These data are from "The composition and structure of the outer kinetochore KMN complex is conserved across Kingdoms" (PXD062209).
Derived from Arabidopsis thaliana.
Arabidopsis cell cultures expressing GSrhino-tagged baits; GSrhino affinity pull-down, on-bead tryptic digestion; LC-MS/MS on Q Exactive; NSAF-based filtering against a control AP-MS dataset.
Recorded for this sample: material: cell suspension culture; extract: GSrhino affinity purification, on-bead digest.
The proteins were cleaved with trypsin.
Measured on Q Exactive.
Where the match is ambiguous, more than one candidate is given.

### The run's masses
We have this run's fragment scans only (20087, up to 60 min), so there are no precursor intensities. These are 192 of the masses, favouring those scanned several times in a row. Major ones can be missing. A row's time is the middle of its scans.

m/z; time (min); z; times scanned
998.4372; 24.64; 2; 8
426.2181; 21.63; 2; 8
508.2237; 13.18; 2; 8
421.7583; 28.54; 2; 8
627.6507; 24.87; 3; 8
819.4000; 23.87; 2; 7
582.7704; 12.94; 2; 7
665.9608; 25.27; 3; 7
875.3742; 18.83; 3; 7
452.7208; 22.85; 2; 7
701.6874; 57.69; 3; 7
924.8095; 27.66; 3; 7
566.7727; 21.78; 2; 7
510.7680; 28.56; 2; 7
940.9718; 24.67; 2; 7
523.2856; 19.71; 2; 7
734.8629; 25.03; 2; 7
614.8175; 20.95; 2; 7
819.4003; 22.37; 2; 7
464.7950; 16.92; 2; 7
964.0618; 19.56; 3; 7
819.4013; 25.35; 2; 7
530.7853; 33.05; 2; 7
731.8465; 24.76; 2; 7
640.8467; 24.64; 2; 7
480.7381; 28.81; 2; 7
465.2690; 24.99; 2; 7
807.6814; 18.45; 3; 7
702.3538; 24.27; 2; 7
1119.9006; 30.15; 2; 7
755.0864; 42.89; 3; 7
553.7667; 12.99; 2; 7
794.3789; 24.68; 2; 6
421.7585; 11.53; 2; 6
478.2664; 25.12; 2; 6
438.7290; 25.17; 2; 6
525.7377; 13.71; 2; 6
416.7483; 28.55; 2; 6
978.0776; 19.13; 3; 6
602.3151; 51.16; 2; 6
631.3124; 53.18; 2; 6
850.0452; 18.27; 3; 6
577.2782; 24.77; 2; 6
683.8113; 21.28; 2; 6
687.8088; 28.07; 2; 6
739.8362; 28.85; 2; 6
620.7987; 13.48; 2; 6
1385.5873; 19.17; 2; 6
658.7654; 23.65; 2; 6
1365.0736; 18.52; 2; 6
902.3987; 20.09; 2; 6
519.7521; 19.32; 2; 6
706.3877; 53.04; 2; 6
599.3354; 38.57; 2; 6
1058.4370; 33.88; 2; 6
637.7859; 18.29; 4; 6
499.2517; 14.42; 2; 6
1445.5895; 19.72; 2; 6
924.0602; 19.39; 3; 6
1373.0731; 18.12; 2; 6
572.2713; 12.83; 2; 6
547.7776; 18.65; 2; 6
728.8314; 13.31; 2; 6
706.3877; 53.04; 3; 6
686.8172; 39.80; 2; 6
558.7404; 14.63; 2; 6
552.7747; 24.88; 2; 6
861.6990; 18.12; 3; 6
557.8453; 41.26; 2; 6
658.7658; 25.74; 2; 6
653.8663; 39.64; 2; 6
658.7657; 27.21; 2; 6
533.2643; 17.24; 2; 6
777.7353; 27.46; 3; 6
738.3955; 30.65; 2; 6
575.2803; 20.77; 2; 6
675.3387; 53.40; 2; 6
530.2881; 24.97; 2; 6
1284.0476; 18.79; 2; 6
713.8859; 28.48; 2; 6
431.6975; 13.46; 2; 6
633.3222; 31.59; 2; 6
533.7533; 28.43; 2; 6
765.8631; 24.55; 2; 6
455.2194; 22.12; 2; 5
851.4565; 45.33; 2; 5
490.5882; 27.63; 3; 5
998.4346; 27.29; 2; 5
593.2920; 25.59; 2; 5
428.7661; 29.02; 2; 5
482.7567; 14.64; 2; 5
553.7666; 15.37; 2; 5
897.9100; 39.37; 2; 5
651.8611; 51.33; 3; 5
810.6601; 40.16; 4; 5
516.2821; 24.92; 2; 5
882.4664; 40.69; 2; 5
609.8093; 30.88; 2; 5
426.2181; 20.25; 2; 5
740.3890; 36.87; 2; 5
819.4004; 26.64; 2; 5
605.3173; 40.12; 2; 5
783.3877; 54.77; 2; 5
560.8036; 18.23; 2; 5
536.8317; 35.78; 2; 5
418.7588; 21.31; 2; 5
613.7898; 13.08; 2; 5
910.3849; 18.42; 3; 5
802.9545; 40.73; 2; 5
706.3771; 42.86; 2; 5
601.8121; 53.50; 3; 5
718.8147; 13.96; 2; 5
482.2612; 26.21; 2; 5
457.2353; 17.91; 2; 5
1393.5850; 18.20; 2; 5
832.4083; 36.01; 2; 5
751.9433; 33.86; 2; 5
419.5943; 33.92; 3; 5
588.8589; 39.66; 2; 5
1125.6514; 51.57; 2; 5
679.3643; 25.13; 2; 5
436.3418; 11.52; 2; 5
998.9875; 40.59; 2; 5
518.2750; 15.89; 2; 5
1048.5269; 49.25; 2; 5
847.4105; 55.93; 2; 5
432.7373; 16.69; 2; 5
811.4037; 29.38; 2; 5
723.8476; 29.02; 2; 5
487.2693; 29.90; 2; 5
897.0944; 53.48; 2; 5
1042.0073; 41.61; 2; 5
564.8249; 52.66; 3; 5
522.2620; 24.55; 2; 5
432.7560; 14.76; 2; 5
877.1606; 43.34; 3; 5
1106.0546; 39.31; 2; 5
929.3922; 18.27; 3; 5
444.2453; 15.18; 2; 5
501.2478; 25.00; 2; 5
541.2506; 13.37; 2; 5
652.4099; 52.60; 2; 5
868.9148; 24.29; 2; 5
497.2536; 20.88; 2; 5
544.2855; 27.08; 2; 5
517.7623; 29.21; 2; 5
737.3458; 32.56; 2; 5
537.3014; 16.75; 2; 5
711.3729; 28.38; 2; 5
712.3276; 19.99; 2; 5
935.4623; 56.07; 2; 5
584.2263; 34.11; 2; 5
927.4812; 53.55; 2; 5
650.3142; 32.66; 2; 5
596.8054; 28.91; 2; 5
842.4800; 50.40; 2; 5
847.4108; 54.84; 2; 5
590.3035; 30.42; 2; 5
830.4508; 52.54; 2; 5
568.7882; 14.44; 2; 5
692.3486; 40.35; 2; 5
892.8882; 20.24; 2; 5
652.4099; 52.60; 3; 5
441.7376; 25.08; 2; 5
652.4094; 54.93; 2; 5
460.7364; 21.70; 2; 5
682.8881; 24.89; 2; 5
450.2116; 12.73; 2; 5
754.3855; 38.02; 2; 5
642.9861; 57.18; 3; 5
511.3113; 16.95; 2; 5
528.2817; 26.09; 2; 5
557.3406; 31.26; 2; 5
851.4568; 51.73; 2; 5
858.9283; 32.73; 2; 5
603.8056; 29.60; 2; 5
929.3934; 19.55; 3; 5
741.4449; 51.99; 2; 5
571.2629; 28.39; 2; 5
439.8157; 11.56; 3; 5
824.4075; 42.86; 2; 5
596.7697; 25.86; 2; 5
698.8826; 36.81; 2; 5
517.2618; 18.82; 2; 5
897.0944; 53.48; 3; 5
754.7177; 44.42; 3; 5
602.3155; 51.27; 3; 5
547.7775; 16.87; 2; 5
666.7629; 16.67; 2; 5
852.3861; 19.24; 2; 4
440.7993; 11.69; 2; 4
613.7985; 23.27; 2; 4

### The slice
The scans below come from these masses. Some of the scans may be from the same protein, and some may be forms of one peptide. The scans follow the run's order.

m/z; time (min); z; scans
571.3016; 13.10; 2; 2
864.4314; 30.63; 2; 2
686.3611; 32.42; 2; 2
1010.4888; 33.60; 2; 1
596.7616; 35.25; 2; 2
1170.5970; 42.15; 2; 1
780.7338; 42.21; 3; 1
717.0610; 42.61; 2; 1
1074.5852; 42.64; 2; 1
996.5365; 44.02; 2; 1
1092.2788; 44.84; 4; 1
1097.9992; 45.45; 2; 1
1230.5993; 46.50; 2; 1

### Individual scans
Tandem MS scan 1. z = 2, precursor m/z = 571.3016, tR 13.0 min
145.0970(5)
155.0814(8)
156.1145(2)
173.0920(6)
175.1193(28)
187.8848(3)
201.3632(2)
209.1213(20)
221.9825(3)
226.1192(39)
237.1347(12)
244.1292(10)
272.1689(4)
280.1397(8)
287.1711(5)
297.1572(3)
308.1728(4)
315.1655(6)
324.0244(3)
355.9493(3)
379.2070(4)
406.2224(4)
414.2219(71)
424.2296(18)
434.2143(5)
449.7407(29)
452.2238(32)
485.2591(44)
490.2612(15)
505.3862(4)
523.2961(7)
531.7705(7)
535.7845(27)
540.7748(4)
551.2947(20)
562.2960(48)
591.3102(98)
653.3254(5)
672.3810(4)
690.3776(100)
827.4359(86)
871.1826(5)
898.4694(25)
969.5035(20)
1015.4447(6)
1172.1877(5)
Likeliest peptide: ATAAHVTTVDR
P(correct): 99%
From: Centromere protein C (CENPC, Q66LG9)
Peak annotations: a2 at 145.0970 | b2-H2O at 155.0814 | b2 at 173.0920 | y1 at 175.1193 | b3-H2O at 226.1192 | int HV at 237.1347 | b3 at 244.1292 | int AAH at 280.1397 | a4 at 287.1711 | b4-H2O at 297.1572 | int AHV at 308.1728 | b4 at 315.1655 | int AAHV at 379.2070 | y7^2+ at 414.2219 | a5 at 424.2296 | b5-H2O at 434.2143 | y8^2+ at 449.7407 | b5 at 452.2238 | y9^2+ at 485.2591 | y4 at 490.2612 | a6 at 523.2961 | y10^2+ at 535.7845 | b6 at 551.2947 | prec-H2O^2+ at 562.2960 | y5 at 591.3102 | y6 at 690.3776 | y7 at 827.4359 | y8 at 898.4694 | y9 at 969.5035

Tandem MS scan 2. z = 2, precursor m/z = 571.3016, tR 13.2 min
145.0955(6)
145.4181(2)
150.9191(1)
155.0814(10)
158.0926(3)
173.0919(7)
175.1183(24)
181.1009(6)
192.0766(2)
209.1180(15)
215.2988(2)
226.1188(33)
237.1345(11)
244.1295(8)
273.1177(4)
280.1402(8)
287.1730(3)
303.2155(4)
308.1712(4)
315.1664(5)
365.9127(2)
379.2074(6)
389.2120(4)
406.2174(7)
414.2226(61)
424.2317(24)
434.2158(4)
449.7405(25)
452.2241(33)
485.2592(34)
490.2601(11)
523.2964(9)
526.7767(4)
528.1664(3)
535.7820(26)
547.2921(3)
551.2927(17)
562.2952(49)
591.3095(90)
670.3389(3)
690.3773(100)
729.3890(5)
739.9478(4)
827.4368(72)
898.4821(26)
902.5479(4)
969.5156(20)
The same precursor as scan 1 and at about the same time. Recurring here: that scan's y6, y7, y7^2+, y8, y8^2+, y9, y9^2+ and y10^2+.
Likeliest peptide: ATAAHVTTVDR
P(correct): 99%
From: Centromere protein C (CENPC, Q66LG9)
Peak annotations: a2 at 145.0955 | b2-H2O at 155.0814 | y1-NH3 at 158.0926 | b2 at 173.0919 | y1 at 175.1183 | b3-H2O at 226.1188 | int HV at 237.1345 | b3 at 244.1295 | y2-NH3 at 273.1177 | int AAH at 280.1402 | a4 at 287.1730 | int AHV at 308.1712 | b4 at 315.1664 | int AAHV at 379.2074 | y3 at 389.2120 | y7^2+ at 414.2226 | a5 at 424.2317 | b5-H2O at 434.2158 | y8^2+ at 449.7405 | b5 at 452.2241 | y9^2+ at 485.2592 | y4 at 490.2601 | a6 at 523.2964 | y10-H2O^2+ at 526.7767 | y10^2+ at 535.7820 | b6 at 551.2927 | prec-H2O^2+ at 562.2952 | y5 at 591.3095 | y6 at 690.3773 | y7 at 827.4368 | y8 at 898.4821 | y9 at 969.5156

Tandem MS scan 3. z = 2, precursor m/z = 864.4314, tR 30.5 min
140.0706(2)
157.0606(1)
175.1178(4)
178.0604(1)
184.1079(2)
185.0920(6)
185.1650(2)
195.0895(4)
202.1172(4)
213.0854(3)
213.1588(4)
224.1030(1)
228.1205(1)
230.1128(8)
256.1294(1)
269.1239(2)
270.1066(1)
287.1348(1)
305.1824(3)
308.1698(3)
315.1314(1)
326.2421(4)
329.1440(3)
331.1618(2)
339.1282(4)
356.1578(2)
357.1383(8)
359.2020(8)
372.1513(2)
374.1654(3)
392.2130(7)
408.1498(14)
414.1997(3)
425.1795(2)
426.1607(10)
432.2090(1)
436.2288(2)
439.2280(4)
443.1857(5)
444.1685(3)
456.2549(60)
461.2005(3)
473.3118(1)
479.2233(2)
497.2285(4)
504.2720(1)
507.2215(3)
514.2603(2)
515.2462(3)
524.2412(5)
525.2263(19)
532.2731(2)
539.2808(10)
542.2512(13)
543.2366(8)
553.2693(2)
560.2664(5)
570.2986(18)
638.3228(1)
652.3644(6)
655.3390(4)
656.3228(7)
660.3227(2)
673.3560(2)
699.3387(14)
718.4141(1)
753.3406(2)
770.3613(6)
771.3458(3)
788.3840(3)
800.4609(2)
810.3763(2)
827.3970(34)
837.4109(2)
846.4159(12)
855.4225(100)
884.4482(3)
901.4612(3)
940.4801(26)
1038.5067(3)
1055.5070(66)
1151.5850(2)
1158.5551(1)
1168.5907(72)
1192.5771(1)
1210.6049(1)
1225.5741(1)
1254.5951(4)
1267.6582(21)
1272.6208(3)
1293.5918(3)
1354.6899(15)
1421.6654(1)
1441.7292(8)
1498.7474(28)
Likeliest peptide: QTGSSVIDIQENPPSR
P(correct): 99%
From: Centromere protein C (CENPC, Q66LG9)
Peak annotations: y1 at 175.1178 | int PS at 185.0920 | int VI-CO at 185.1650 | a2 at 202.1172 | b2-NH3 at 213.0854 | int VI at 213.1588 | b2 at 230.1128 | b3-H2O at 269.1239 | b3-NH3 at 270.1066 | b3 at 287.1348 | int GSSV at 331.1618 | b4-H2O at 356.1578 | b4-NH3 at 357.1383 | y3 at 359.2020 | int QEN at 372.1513 | b4 at 374.1654 | y4-NH3 at 439.2280 | b5-H2O at 443.1857 | b5-NH3 at 444.1685 | y4 at 456.2549 | b5 at 461.2005 | a6 at 532.2731 | b6-H2O at 542.2512 | b6-NH3 at 543.2366 | y5-NH3 at 553.2693 | b6 at 560.2664 | y5 at 570.2986 | b7-H2O at 655.3390 | b7-NH3 at 656.3228 | b7 at 673.3560 | y6 at 699.3387 | b8-H2O at 770.3613 | b8-NH3 at 771.3458 | b8 at 788.3840 | y7-NH3 at 810.3763 | y7 at 827.3970 | prec-H2O^2+ at 855.4225 | b9 at 901.4612 | y8 at 940.4801 | y9 at 1055.5070 | b11 at 1158.5551 | y10 at 1168.5907 | b12-H2O at 1254.5951 | y11 at 1267.6582 | y12 at 1354.6899 | y13 at 1441.7292 | y14 at 1498.7474

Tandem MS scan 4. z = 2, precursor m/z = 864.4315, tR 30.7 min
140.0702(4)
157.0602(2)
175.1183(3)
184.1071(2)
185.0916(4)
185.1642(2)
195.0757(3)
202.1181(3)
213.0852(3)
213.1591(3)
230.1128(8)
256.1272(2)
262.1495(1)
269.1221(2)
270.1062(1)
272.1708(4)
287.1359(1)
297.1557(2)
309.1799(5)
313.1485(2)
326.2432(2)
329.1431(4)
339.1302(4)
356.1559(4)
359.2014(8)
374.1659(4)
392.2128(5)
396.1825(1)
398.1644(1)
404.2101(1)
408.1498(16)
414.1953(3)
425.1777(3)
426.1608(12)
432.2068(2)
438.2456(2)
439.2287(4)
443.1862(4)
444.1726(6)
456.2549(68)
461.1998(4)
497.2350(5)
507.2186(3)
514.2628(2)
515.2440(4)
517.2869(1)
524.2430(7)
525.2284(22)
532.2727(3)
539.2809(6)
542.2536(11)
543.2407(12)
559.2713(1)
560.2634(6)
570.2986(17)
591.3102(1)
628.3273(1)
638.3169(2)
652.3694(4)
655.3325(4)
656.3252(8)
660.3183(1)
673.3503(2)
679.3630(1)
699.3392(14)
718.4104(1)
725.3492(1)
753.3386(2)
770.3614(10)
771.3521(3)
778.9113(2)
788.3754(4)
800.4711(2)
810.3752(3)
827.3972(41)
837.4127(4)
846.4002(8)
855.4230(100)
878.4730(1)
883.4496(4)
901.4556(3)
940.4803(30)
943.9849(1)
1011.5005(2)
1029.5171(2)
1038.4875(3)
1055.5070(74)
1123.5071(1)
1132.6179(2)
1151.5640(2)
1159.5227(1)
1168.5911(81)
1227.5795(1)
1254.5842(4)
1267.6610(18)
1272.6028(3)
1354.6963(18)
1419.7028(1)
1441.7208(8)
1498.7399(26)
The same precursor as scan 3 and at about the same time. The peaks in common include scan 3's y7, y8, y9, y10, y11, y12, y13 and y14.
Likeliest peptide: QTGSSVIDIQENPPSR
P(correct): 99%
From: Centromere protein C (CENPC, Q66LG9)
Peak annotations: y1 at 175.1183 | int PS at 185.0916 | int VI-CO at 185.1642 | a2 at 202.1181 | b2-NH3 at 213.0852 | int VI at 213.1591 | b2 at 230.1128 | y2 at 262.1495 | b3-H2O at 269.1221 | b3-NH3 at 270.1062 | b3 at 287.1359 | b4-H2O at 356.1559 | y3 at 359.2014 | b4 at 374.1659 | y4-H2O at 438.2456 | y4-NH3 at 439.2287 | b5-H2O at 443.1862 | b5-NH3 at 444.1726 | y4 at 456.2549 | b5 at 461.1998 | a6 at 532.2727 | b6-H2O at 542.2536 | b6-NH3 at 543.2407 | b6 at 560.2634 | y5 at 570.2986 | b7-H2O at 655.3325 | b7-NH3 at 656.3252 | b7 at 673.3503 | y6 at 699.3392 | b8-H2O at 770.3614 | b8-NH3 at 771.3521 | b8 at 788.3754 | y7-NH3 at 810.3752 | y7 at 827.3972 | prec-H2O^2+ at 855.4230 | b9-H2O at 883.4496 | b9 at 901.4556 | y8 at 940.4803 | b10-H2O at 1011.5005 | b10 at 1029.5171 | y9-NH3 at 1038.4875 | y9 at 1055.5070 | y10-NH3 at 1151.5640 | y10 at 1168.5911 | b12-H2O at 1254.5842 | y11 at 1267.6610 | b12 at 1272.6028 | y12 at 1354.6963 | y13 at 1441.7208 | y14 at 1498.7399

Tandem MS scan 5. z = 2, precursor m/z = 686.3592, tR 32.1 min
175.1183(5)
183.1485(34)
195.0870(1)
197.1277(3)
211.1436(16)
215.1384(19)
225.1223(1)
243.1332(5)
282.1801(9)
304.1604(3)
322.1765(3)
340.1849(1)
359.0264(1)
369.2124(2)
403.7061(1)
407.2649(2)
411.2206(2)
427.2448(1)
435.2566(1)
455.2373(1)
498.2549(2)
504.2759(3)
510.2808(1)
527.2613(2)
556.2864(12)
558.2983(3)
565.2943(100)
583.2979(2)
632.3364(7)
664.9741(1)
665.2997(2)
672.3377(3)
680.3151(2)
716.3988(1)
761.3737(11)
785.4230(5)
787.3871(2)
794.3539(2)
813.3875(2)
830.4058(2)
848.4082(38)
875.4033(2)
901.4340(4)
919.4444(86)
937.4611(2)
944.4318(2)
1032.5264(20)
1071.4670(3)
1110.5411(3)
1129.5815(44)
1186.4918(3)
Likeliest peptide: EIPIASEQSLER
P(correct): 99%
From: a variant or close relative of Centromere protein C (CENPC, Q66LG9)
Peak annotations: y1 at 175.1183 | int IP-CO at 183.1485 | int IP at 211.1436 | a2 at 215.1384 | b2-H2O at 225.1223 | b2 at 243.1332 | int PIA at 282.1801 | y2 at 304.1604 | b3-H2O at 322.1765 | b3 at 340.1849 | int PIAS at 369.2124 | b4-H2O at 435.2566 | int PIASE at 498.2549 | y4 at 504.2759 | y10-H2O^2+ at 556.2864 | y10^2+ at 565.2943 | y5 at 632.3364 | y6 at 761.3737 | y7 at 848.4082 | y8-H2O at 901.4340 | y8 at 919.4444 | b9-H2O at 937.4611 | y9 at 1032.5264 | y10 at 1129.5815
Another precursor seems to contribute: KDGLM[+15.9949]ATHDEETENFFR (3+), giving y4 at 583.2979 | y6 at 813.3875 | y8 at 1071.4670 | y9 at 1186.4918

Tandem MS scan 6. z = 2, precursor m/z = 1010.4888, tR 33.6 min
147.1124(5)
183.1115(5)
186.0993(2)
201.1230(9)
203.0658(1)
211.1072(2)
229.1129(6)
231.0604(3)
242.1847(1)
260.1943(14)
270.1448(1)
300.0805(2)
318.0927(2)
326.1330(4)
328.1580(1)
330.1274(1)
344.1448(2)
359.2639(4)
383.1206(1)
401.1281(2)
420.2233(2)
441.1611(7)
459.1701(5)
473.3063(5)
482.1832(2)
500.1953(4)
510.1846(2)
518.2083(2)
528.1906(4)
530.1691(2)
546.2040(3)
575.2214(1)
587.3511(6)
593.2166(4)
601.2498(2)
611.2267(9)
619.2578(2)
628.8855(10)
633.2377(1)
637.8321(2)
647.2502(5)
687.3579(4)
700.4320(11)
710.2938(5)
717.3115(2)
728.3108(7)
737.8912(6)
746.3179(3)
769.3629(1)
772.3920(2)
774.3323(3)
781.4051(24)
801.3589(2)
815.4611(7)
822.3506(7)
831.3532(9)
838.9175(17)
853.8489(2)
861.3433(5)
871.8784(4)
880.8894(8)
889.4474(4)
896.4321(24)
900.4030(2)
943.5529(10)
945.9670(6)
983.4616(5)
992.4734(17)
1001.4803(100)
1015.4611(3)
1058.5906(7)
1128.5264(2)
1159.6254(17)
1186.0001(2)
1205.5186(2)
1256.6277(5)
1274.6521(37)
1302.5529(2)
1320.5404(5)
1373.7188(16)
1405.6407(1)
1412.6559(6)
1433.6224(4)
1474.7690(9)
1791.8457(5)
Likeliest peptide: EVDDSTVDTDKDLNNVLK
P(correct): 99%
From: Centromere protein C (CENPC, Q66LG9)
Peak annotations: y1 at 147.1124 | a2 at 201.1230 | int DS at 203.0658 | b2-H2O at 211.1072 | int DD at 231.0604 | y2-H2O at 242.1847 | y2 at 260.1943 | int DDS-H2O at 300.0805 | int DDS at 318.0927 | b3-H2O at 326.1330 | int NNV at 328.1580 | int VDD at 330.1274 | b3 at 344.1448 | y3 at 359.2639 | b4-H2O at 441.1611 | b4 at 459.1701 | y4 at 473.3063 | a5 at 518.2083 | b5-H2O at 528.1906 | b5 at 546.2040 | y5 at 587.3511 | a6 at 619.2578 | y11^2+ at 637.8321 | b6 at 647.2502 | y12^2+ at 687.3579 | y6 at 700.4320 | b13^2+ at 717.3115 | b7-H2O at 728.3108 | y13^2+ at 737.8912 | b7 at 746.3179 | y14-H2O^2+ at 772.3920 | b14^2+ at 774.3323 | y14^2+ at 781.4051 | y7 at 815.4611 | b15-H2O^2+ at 822.3506 | b15^2+ at 831.3532 | y15^2+ at 838.9175 | b8 at 861.3433 | b16-H2O^2+ at 871.8784 | b16^2+ at 880.8894 | y16^2+ at 896.4321 | y8 at 943.5529 | y17^2+ at 945.9670 | prec-H2O^2+ at 1001.4803 | y9 at 1058.5906 | y10 at 1159.6254 | b11 at 1205.5186 | y11-H2O at 1256.6277 | y11 at 1274.6521 | b12 at 1320.5404 | y12 at 1373.7188 | b13 at 1433.6224 | y13 at 1474.7690 | y16 at 1791.8457

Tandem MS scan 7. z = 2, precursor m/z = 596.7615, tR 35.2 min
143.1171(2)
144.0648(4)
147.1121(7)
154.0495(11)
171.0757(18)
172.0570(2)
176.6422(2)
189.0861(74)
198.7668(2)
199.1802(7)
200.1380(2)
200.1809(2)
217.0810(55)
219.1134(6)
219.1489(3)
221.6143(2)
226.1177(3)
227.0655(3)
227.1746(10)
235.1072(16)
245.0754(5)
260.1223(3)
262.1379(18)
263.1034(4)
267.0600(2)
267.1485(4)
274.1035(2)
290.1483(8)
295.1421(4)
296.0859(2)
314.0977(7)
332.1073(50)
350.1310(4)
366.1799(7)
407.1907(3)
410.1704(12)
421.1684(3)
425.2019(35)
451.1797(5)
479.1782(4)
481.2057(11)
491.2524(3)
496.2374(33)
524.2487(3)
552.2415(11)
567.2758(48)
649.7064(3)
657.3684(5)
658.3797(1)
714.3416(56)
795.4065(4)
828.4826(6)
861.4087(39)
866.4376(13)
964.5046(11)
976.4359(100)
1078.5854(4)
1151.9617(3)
Likeliest peptide: SEDFFAAYDK
P(correct): 99%
From: Centromere protein C (CENPC, Q66LG9)
Peak annotations: y1 at 147.1121 | a2 at 189.0861 | b2 at 217.0810 | int FA at 219.1134 | int ED-H2O at 227.0655 | int AY at 235.1072 | int ED at 245.0754 | y2 at 262.1379 | int DF at 263.1034 | int FF-CO at 267.1485 | int FAA at 290.1483 | int FF at 295.1421 | b3-H2O at 314.0977 | b3 at 332.1073 | int AYD at 350.1310 | int FFA at 366.1799 | y3-H2O at 407.1907 | int DFF at 410.1704 | int AAYD at 421.1684 | y3 at 425.2019 | a4 at 451.1797 | b4 at 479.1782 | int DFFA at 481.2057 | y4 at 496.2374 | y5 at 567.2758 | y6 at 714.3416 | y7 at 861.4087 | y8 at 976.4359

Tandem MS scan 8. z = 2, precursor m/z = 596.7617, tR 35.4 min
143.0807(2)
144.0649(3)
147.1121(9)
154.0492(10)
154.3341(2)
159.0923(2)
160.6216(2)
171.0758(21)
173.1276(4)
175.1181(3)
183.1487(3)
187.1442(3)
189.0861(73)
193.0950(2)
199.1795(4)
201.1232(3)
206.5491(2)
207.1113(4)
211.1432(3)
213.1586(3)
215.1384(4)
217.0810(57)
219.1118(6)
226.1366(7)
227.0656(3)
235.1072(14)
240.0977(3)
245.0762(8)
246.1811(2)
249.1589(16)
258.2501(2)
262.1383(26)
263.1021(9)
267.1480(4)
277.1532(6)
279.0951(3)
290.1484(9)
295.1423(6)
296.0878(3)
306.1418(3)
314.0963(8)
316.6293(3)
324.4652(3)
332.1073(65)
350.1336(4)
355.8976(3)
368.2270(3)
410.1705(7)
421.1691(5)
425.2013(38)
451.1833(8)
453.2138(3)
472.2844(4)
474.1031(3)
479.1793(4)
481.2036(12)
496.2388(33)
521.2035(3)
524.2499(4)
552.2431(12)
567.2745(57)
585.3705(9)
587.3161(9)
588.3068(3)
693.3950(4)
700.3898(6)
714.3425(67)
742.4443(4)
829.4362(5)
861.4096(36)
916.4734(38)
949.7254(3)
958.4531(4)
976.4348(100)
Same precursor as scan 7 and at about the same time. Recurring here: that scan's y1, y2, y3, y4, y5, y6, y7 and y8.
Likeliest peptide: SEDFFAAYDK
P(correct): 99%
From: Centromere protein C (CENPC, Q66LG9)
Peak annotations: int AA at 143.0807 | y1 at 147.1121 | a2 at 189.0861 | int AY-CO at 207.1113 | b2 at 217.0810 | int FA at 219.1118 | int ED-H2O at 227.0656 | int AY at 235.1072 | int ED at 245.0762 | y2 at 262.1383 | int DF at 263.1021 | int FF-CO at 267.1480 | int YD at 279.0951 | int FAA at 290.1484 | int FF at 295.1423 | int AAY at 306.1418 | b3-H2O at 314.0963 | b3 at 332.1073 | int AYD at 350.1336 | int DFF at 410.1705 | int AAYD at 421.1691 | y3 at 425.2013 | a4 at 451.1833 | int FAAY at 453.2138 | b4 at 479.1793 | int DFFA at 481.2036 | y4 at 496.2388 | y5 at 567.2745 | y6 at 714.3425 | y7 at 861.4096 | y8 at 976.4348

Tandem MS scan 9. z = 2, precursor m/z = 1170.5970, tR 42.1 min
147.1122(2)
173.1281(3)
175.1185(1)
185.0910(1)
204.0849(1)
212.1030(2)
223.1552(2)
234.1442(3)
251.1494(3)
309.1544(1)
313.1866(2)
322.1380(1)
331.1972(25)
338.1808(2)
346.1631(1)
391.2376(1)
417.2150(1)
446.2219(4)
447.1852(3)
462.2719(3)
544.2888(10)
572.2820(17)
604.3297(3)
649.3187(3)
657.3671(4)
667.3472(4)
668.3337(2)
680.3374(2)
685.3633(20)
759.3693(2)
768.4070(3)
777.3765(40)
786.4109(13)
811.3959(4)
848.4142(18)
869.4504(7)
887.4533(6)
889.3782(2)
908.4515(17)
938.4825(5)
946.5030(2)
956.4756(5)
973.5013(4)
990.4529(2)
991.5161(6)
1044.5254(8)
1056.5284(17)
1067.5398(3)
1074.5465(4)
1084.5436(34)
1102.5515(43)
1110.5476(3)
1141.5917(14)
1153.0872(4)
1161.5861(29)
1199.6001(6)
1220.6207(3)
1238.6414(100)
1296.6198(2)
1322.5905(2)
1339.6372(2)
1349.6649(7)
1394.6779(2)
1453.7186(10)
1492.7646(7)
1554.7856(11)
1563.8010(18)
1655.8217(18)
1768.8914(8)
Likeliest peptide: SFSLHLTTSQPPPVAPSFDPSK
P(correct): 99%
From: Centromere protein C (CENPC, Q66LG9)
Peak annotations: y1 at 147.1122 | int PS at 185.0910 | int LH-CO at 223.1552 | y2 at 234.1442 | int LH at 251.1494 | y3-H2O at 313.1866 | b3 at 322.1380 | y3 at 331.1972 | int SLH at 338.1808 | b4-H2O at 417.2150 | y4 at 446.2219 | int PSFD at 447.1852 | int PPPVA at 462.2719 | a5 at 544.2888 | b5 at 572.2820 | a6 at 657.3671 | b6-H2O at 667.3472 | b6 at 685.3633 | y7-H2O at 759.3693 | b7-H2O at 768.4070 | y7 at 777.3765 | b7 at 786.4109 | y8 at 848.4142 | b8-H2O at 869.4504 | b8 at 887.4533 | b9-H2O at 956.4756 | y10 at 1044.5254 | a10 at 1074.5465 | b10-H2O at 1084.5436 | b10 at 1102.5515 | y11 at 1141.5917 | prec-H2O^2+ at 1161.5861 | b11 at 1199.6001 | y12-H2O at 1220.6207 | y12 at 1238.6414 | y13-NH3 at 1349.6649 | y14 at 1453.7186 | b14 at 1492.7646 | y15 at 1554.7856 | b15 at 1563.8010 | y16 at 1655.8217 | y17 at 1768.8914

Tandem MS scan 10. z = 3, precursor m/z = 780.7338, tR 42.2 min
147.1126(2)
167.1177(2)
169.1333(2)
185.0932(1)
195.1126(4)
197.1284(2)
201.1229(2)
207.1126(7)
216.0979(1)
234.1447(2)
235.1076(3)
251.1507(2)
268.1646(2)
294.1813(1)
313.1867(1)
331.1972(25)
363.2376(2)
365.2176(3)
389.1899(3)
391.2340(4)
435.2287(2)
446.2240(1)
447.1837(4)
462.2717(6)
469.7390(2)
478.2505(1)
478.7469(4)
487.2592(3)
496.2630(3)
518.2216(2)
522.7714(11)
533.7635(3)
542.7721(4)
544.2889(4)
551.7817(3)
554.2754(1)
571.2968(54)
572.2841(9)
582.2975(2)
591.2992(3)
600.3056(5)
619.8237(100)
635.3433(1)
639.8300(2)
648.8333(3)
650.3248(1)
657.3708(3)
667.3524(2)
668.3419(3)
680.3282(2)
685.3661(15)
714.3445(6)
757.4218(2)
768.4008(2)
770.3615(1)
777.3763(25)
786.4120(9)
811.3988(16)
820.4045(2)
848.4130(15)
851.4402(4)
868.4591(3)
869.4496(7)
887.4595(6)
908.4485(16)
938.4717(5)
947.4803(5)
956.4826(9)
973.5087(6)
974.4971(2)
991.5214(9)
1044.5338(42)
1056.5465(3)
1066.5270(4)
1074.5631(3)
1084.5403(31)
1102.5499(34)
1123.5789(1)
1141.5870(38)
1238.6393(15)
Same neutral mass as scan 9, at another charge and at about the same time. Recurring here: that scan's y2, y3, y4, y7, y8, y10, y11 and y12.
Likeliest peptide: SFSLHLTTSQPPPVAPSFDPSK
P(correct): 99%
From: Centromere protein C (CENPC, Q66LG9)
Peak annotations: y1 at 147.1126 | int PP-CO at 167.1177 | int PV-CO at 169.1333 | int PS at 185.0932 | int PP at 195.1126 | int PV at 197.1284 | int SL at 201.1229 | a2 at 207.1126 | int SQ at 216.0979 | y2 at 234.1447 | b2 at 235.1076 | int LH at 251.1507 | int PVA at 268.1646 | int PPV at 294.1813 | y3-H2O at 313.1867 | y3 at 331.1972 | int PPVA at 365.2176 | y7^2+ at 389.1899 | int PPPV at 391.2340 | y4 at 446.2240 | int PSFD at 447.1837 | int PPPVA at 462.2717 | b9-H2O^2+ at 478.7469 | y10^2+ at 522.7714 | b10-H2O^2+ at 542.7721 | a5 at 544.2889 | b10^2+ at 551.7817 | b5-H2O at 554.2754 | y11^2+ at 571.2968 | b5 at 572.2841 | b11-H2O^2+ at 591.2992 | b11^2+ at 600.3056 | y12^2+ at 619.8237 | b12-H2O^2+ at 639.8300 | b12^2+ at 648.8333 | a6 at 657.3708 | b6-H2O at 667.3524 | y6 at 680.3282 | b6 at 685.3661 | b7-H2O at 768.4008 | y7 at 777.3763 | b7 at 786.4120 | y8 at 848.4130 | b8-H2O at 869.4496 | b8 at 887.4595 | y9 at 947.4803 | b9-H2O at 956.4826 | b9 at 974.4971 | y10 at 1044.5338 | a10 at 1074.5631 | b10-H2O at 1084.5403 | b10 at 1102.5499 | y11-H2O at 1123.5789 | y11 at 1141.5870 | y12 at 1238.6393

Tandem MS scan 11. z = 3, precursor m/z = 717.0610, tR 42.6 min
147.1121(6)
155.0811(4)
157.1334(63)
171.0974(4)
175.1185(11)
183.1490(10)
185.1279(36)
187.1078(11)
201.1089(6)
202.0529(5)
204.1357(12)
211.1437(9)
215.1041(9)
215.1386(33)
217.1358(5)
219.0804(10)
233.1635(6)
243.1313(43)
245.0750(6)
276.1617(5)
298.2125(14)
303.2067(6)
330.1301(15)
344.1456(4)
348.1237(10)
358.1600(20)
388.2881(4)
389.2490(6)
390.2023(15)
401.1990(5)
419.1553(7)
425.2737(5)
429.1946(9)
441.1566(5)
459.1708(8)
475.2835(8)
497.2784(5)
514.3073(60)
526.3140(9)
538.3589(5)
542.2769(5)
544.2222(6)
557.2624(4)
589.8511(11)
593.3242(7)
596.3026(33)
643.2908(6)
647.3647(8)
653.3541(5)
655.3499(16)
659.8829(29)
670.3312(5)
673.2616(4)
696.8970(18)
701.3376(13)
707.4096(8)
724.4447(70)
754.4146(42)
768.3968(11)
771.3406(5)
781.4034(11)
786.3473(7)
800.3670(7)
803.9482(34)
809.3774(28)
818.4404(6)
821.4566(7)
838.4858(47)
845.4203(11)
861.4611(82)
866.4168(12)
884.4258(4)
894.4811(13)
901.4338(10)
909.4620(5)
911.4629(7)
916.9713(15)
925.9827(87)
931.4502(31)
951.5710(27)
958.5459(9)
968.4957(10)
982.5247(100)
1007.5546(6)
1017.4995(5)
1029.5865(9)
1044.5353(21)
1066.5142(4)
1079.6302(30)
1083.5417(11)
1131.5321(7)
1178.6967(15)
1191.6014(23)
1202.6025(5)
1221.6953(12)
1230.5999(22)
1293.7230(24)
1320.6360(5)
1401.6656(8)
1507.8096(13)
Likeliest peptide: AILEDVDVDVQLNPIPNKR via the M+1 peak
P(correct): 99%
From: Centromere protein C (CENPC, Q66LG9)
Peak annotations: a2 at 157.1334 | y1 at 175.1185 | int PI-CO at 183.1490 | b2 at 185.1279 | int DV-CO at 187.1078 | int PI at 211.1437 | int DV at 215.1041 | int LE-CO at 215.1386 | int LE at 243.1313 | int ED at 245.0750 | b3 at 298.2125 | int DVD at 330.1301 | int EDV at 344.1456 | int LED at 358.1600 | int DVDV at 429.1946 | int EDVD at 459.1708 | y4-NH3 at 497.2784 | y4 at 514.3073 | b5 at 542.2769 | y10^2+ at 589.8511 | y11^2+ at 647.3647 | y17^3+ at 655.3499 | y12^2+ at 696.8970 | y6 at 724.4447 | y13^2+ at 754.4146 | y14^2+ at 803.9482 | y7-NH3 at 821.4566 | y7 at 838.4858 | y15^2+ at 861.4611 | y16-H2O^2+ at 916.9713 | y16^2+ at 925.9827 | y8 at 951.5710 | y17^2+ at 982.5247 | y9 at 1079.6302 | y10 at 1178.6967 | y11 at 1293.7230 | y13 at 1507.8096

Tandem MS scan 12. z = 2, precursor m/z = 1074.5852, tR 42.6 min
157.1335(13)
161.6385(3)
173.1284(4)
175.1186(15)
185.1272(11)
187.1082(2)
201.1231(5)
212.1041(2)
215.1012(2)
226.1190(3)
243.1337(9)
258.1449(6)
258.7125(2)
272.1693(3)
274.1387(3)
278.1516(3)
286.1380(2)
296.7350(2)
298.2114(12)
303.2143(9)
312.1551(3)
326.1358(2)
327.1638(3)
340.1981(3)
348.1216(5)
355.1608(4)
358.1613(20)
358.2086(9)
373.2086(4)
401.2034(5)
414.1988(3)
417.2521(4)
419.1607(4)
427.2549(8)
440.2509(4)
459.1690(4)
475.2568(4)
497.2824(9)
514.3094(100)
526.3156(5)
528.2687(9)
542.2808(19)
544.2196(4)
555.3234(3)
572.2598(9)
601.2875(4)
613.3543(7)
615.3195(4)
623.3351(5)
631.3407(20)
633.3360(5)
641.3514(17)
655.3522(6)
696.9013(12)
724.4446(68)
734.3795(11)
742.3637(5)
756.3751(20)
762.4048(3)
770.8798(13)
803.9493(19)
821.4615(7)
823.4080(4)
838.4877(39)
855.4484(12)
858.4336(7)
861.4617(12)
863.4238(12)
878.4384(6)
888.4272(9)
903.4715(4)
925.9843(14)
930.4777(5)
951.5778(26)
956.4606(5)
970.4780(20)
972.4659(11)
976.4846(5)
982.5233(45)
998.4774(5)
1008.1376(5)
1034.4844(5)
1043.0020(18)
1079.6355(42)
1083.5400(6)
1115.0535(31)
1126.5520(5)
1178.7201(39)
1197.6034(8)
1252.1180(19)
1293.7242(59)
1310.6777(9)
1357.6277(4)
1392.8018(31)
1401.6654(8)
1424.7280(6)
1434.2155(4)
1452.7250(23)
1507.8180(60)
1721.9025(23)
Likeliest peptide: AILEDVDVDVQLNPIPNKR
P(correct): 99%
From: Centromere protein C (CENPC, Q66LG9)
Peak annotations: a2 at 157.1335 | y1 at 175.1186 | b2 at 185.1272 | int DV-CO at 187.1082 | int NP at 212.1041 | int DV at 215.1012 | int LE at 243.1337 | b3 at 298.2114 | y2 at 303.2143 | int PNK at 340.1981 | int LED at 358.1613 | y3 at 417.2521 | b4 at 427.2549 | int EDVD at 459.1690 | y4-NH3 at 497.2824 | y4 at 514.3094 | b5 at 542.2808 | a6 at 613.3543 | b6-H2O at 623.3351 | b6 at 641.3514 | y12^2+ at 696.9013 | y6 at 724.4446 | b7 at 756.3751 | y14^2+ at 803.9493 | y7-NH3 at 821.4615 | y7 at 838.4877 | b8 at 855.4484 | y15^2+ at 861.4617 | y16^2+ at 925.9843 | y8 at 951.5778 | b9 at 970.4780 | y17^2+ at 982.5233 | y9 at 1079.6355 | b11 at 1197.6034 | y11 at 1293.7242 | b12 at 1310.6777 | y12 at 1392.8018 | b13 at 1424.7280 | y13 at 1507.8180 | y15 at 1721.9025

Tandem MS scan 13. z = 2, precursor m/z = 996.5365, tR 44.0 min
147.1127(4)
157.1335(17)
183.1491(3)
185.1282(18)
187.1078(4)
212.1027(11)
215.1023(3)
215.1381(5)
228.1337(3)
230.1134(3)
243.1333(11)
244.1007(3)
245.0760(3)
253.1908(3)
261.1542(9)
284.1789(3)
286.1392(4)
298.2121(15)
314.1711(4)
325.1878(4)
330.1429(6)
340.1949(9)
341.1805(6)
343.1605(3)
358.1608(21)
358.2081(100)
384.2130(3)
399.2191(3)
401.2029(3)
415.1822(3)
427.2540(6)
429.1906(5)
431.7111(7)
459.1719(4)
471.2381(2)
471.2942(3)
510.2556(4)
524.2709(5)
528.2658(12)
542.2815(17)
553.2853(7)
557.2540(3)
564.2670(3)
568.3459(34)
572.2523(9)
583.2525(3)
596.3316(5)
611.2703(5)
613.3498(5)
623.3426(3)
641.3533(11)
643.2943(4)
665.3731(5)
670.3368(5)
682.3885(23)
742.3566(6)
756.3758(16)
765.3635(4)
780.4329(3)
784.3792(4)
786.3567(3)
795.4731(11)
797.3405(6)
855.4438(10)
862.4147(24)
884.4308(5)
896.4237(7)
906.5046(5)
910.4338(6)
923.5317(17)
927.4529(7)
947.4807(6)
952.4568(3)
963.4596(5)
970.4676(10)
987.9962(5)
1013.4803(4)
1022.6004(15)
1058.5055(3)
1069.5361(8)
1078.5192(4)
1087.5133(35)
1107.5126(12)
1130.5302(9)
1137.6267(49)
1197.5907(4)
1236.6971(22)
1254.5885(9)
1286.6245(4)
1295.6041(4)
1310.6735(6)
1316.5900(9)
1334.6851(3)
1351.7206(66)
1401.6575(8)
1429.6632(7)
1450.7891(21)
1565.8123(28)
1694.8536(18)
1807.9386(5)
Compared with scan 12, this peptide measures about 156.10 Da lighter. The peaks in common include that scan's b4, b5, b6, b7, b8, b9, b11 and b12. Shifted by that mass: that scan's y2 to 147.1127 (y1 here), y3 to 261.1542 (y2 here), y4 to 358.2081 (y3 here), y6 to 568.3459 (y5 here), y7 to 682.3885 (y6 here).
Likeliest peptide: AILEDVDVDVQLNPIPNK
P(correct): 99%
From: Centromere protein C (CENPC, Q66LG9)
Peak annotations: y1 at 147.1127 | a2 at 157.1335 | b2 at 185.1282 | int DV-CO at 187.1078 | int NP at 212.1027 | int DV at 215.1023 | int LE-CO at 215.1381 | int VQ at 228.1337 | int LE at 243.1333 | int ED at 245.0760 | y2 at 261.1542 | b3 at 298.2121 | int VDV at 314.1711 | int LNP at 325.1878 | y3-H2O at 340.1949 | y3-NH3 at 341.1805 | int DVQ at 343.1605 | int LED at 358.1608 | y3 at 358.2081 | b4 at 427.2540 | int EDVD at 459.1719 | y4 at 471.2942 | b5-H2O at 524.2709 | b5 at 542.2815 | y5 at 568.3459 | b6-H2O at 623.3426 | b6 at 641.3533 | y6 at 682.3885 | b7 at 756.3758 | y7 at 795.4731 | b8 at 855.4438 | y8-NH3 at 906.5046 | y8 at 923.5317 | b9-H2O at 952.4568 | b9 at 970.4676 | y9 at 1022.6004 | b10 at 1069.5361 | y10 at 1137.6267 | b11 at 1197.5907 | y11 at 1236.6971 | b12 at 1310.6735 | y12-NH3 at 1334.6851 | y12 at 1351.7206 | y13 at 1450.7891 | y14 at 1565.8123 | y15 at 1694.8536 | y16 at 1807.9386
Another precursor seems to contribute: NNGNISESPPSSSIGFFFGSTPPDSHGPR (3+), giving y5 at 553.2853 | y7 at 765.3635 | y8 at 862.4147 | y9 at 963.4596 | y11 at 1107.5126 | y12 at 1254.5885 | y13 at 1401.6575

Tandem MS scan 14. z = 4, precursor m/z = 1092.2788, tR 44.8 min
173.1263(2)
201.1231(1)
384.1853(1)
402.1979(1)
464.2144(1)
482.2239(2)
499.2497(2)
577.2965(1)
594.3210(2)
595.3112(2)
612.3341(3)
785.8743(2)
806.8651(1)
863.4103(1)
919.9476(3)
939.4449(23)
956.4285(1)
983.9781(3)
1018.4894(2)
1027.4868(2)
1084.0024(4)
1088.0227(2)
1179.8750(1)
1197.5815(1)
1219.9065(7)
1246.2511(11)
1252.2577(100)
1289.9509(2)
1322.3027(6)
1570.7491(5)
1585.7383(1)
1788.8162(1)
Likeliest peptide: SLSNPLPPSYQSEDLQQTHTLLQSMPFEIQSEHQEQAK
P(correct): 60%
From: Centromere protein C (CENPC, Q66LG9), if the peptide is right
Peak annotations: a2 at 173.1263 | b2 at 201.1231 | b4-H2O at 384.1853 | b4 at 402.1979 | b5-NH3 at 482.2239 | b5 at 499.2497 | b6-H2O at 594.3210 | b6-NH3 at 595.3112 | b6 at 612.3341 | y13^2+ at 785.8743 | prec-NH3^4+ at 1088.0227 | y10 at 1197.5815 | y31^3+ at 1219.9065 | y32^3+ at 1252.2577 | y33^3+ at 1289.9509 | y34^3+ at 1322.3027 | y13 at 1570.7491 | y15 at 1788.8162

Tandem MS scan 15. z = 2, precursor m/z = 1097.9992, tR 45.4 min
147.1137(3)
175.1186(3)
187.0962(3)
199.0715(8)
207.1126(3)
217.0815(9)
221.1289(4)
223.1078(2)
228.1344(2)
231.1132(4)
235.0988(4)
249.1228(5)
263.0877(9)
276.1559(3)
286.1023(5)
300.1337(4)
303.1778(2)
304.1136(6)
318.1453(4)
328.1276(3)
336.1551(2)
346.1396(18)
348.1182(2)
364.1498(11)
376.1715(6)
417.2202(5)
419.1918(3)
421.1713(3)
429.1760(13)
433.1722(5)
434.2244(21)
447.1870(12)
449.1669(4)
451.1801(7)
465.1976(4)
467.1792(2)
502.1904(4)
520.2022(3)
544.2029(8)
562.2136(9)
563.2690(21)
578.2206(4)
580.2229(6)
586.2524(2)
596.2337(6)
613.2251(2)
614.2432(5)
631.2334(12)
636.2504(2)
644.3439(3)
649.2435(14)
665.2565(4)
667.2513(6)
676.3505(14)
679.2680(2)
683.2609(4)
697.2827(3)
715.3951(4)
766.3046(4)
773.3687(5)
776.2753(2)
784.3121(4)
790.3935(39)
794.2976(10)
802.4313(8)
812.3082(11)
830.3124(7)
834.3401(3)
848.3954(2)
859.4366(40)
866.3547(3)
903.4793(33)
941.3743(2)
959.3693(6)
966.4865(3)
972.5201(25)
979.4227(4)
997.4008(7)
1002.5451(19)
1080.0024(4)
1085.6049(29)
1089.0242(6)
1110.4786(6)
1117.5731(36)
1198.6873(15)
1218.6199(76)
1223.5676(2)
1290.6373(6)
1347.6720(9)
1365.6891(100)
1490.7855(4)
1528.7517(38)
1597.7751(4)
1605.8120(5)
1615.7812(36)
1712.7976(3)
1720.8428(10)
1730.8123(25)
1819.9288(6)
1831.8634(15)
Likeliest peptide: ESFTDSYFTDVINLEASEK
P(correct): 90%
From: Centromere protein C (CENPC, Q66LG9)
Peak annotations: y1 at 147.1137 | b2-H2O at 199.0715 | b2 at 217.0815 | int FT-CO at 221.1289 | int IN at 228.1344 | int FT-H2O at 231.1132 | int FT at 249.1228 | y2 at 276.1559 | int TDS-H2O at 286.1023 | int TDS at 304.1136 | a3 at 336.1551 | b3-H2O at 346.1396 | b3 at 364.1498 | y4 at 434.2244 | b4-H2O at 447.1870 | int SFTD at 451.1801 | b4 at 465.1976 | int TDSY at 467.1792 | b5-H2O at 562.2136 | y5 at 563.2690 | b5 at 580.2229 | b6-H2O at 649.2435 | b6 at 667.2513 | y6 at 676.3505 | y7-NH3 at 773.3687 | y7 at 790.3935 | b7-H2O at 812.3082 | b7 at 830.3124 | y8 at 903.4793 | b8-H2O at 959.3693 | y9 at 1002.5451 | y10 at 1117.5731 | y11 at 1218.6199 | y12-H2O at 1347.6720 | y12 at 1365.6891 | y13 at 1528.7517 | y14-H2O at 1597.7751 | y14 at 1615.7812 | y15-H2O at 1712.7976 | y15 at 1730.8123 | y16 at 1831.8634
Another precursor seems to contribute: MMIVDDEYIIIGSANINQR (2+), giving y1 at 175.1186 | b2 at 263.0877 | y2 at 303.1778 | b3 at 376.1715 | y3 at 417.2202 | y5 at 644.3439 | b7 at 834.3401 | y8 at 859.4366 | y9 at 972.5201 | b8 at 997.4008 | y10 at 1085.6049 | b9 at 1110.4786 | y11 at 1198.6873 | b10 at 1223.5676 | y13 at 1490.7855 | y14 at 1605.8120 | y15 at 1720.8428 | y16 at 1819.9288

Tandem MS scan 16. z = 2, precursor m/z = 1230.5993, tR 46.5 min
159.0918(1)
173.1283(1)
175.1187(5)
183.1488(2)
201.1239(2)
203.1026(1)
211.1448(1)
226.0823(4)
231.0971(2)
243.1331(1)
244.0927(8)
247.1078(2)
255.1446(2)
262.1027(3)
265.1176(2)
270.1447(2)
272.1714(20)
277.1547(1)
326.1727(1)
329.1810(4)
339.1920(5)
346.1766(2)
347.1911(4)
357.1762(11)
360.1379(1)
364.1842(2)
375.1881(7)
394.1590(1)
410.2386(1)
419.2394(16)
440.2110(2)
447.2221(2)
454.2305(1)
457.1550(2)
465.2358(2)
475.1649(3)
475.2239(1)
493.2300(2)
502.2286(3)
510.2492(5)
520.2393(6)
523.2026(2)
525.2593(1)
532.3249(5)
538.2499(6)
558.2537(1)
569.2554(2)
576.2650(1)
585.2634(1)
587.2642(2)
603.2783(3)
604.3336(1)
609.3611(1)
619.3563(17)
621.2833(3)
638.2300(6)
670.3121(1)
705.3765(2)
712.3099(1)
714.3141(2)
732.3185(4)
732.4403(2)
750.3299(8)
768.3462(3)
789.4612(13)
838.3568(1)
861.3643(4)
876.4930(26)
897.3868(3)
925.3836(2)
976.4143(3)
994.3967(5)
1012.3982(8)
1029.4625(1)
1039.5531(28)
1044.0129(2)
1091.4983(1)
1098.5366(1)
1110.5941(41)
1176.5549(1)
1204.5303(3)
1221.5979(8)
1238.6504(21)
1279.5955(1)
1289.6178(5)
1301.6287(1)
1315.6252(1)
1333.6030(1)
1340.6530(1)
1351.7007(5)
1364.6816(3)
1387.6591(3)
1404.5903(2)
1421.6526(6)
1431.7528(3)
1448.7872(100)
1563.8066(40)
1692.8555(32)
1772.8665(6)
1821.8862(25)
Likeliest peptide: SSSLYTEEDPLQAYSGLSLFPR
P(correct): 99%
From: Centromere protein C (CENPC, Q66LG9)
Peak annotations: int SL-CO at 173.1283 | y1 at 175.1187 | int PL-CO at 183.1488 | int SL at 201.1239 | int TE-CO at 203.1026 | int PL at 211.1448 | int TE at 231.0971 | b3-H2O at 244.0927 | int YT-H2O at 247.1078 | y2-NH3 at 255.1446 | b3 at 262.1027 | int YT at 265.1176 | y2 at 272.1714 | int LY at 277.1547 | int DPL at 326.1727 | int SLY-H2O at 346.1766 | a4 at 347.1911 | b4-H2O at 357.1762 | int TEE at 360.1379 | int SLY at 364.1842 | b4 at 375.1881 | int YTE at 394.1590 | int PLQA at 410.2386 | y3 at 419.2394 | int DPLQ at 454.2305 | int SLYT at 465.2358 | int TEED at 475.1649 | b5-H2O at 520.2393 | int YTEE at 523.2026 | y4 at 532.3249 | b5 at 538.2499 | y5 at 619.3563 | b6-H2O at 621.2833 | y6 at 732.4403 | b7-H2O at 750.3299 | b7 at 768.3462 | y7 at 789.4612 | y8 at 876.4930 | b8 at 897.3868 | b9-H2O at 994.3967 | y9 at 1039.5531 | y10 at 1110.5941 | b11-H2O at 1204.5303 | prec-H2O^2+ at 1221.5979 | y11 at 1238.6504 | b13 at 1421.6526 | y13-NH3 at 1431.7528 | y13 at 1448.7872 | y14 at 1563.8066 | y15 at 1692.8555 | y16 at 1821.8862

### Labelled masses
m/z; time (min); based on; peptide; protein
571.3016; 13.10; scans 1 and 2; ATAAHVTTVDR; CENPC
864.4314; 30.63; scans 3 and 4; QTGSSVIDIQENPPSR; CENPC
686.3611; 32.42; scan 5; EIPIASEQSLER; a variant or close relative of CENPC
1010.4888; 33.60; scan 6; EVDDSTVDTDKDLNNVLK; CENPC
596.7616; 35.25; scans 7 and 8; SEDFFAAYDK; CENPC
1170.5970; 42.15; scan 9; SFSLHLTTSQPPPVAPSFDPSK; CENPC
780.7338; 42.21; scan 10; SFSLHLTTSQPPPVAPSFDPSK; CENPC
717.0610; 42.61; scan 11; AILEDVDVDVQLNPIPNKR via the M+1 peak; CENPC
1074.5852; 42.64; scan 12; AILEDVDVDVQLNPIPNKR; CENPC
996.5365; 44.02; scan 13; AILEDVDVDVQLNPIPNK; CENPC
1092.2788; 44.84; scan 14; SLSNPLPPSYQSEDLQQTHTLLQSMPFEIQSEHQEQAK (uncertain); CENPC, if the peptide is right
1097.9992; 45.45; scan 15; ESFTDSYFTDVINLEASEK; CENPC
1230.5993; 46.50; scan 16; SSSLYTEEDPLQAYSGLSLFPR; CENPC

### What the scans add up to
- Scans 1, 2, 3, 4, 5, 6, 7, 8, 9, 10, 11, 12, 13, 15 and 16: 10 peptides of Centromere protein C (CENPC, Q66LG9) or of its close relatives. Scan 14 may belong here too.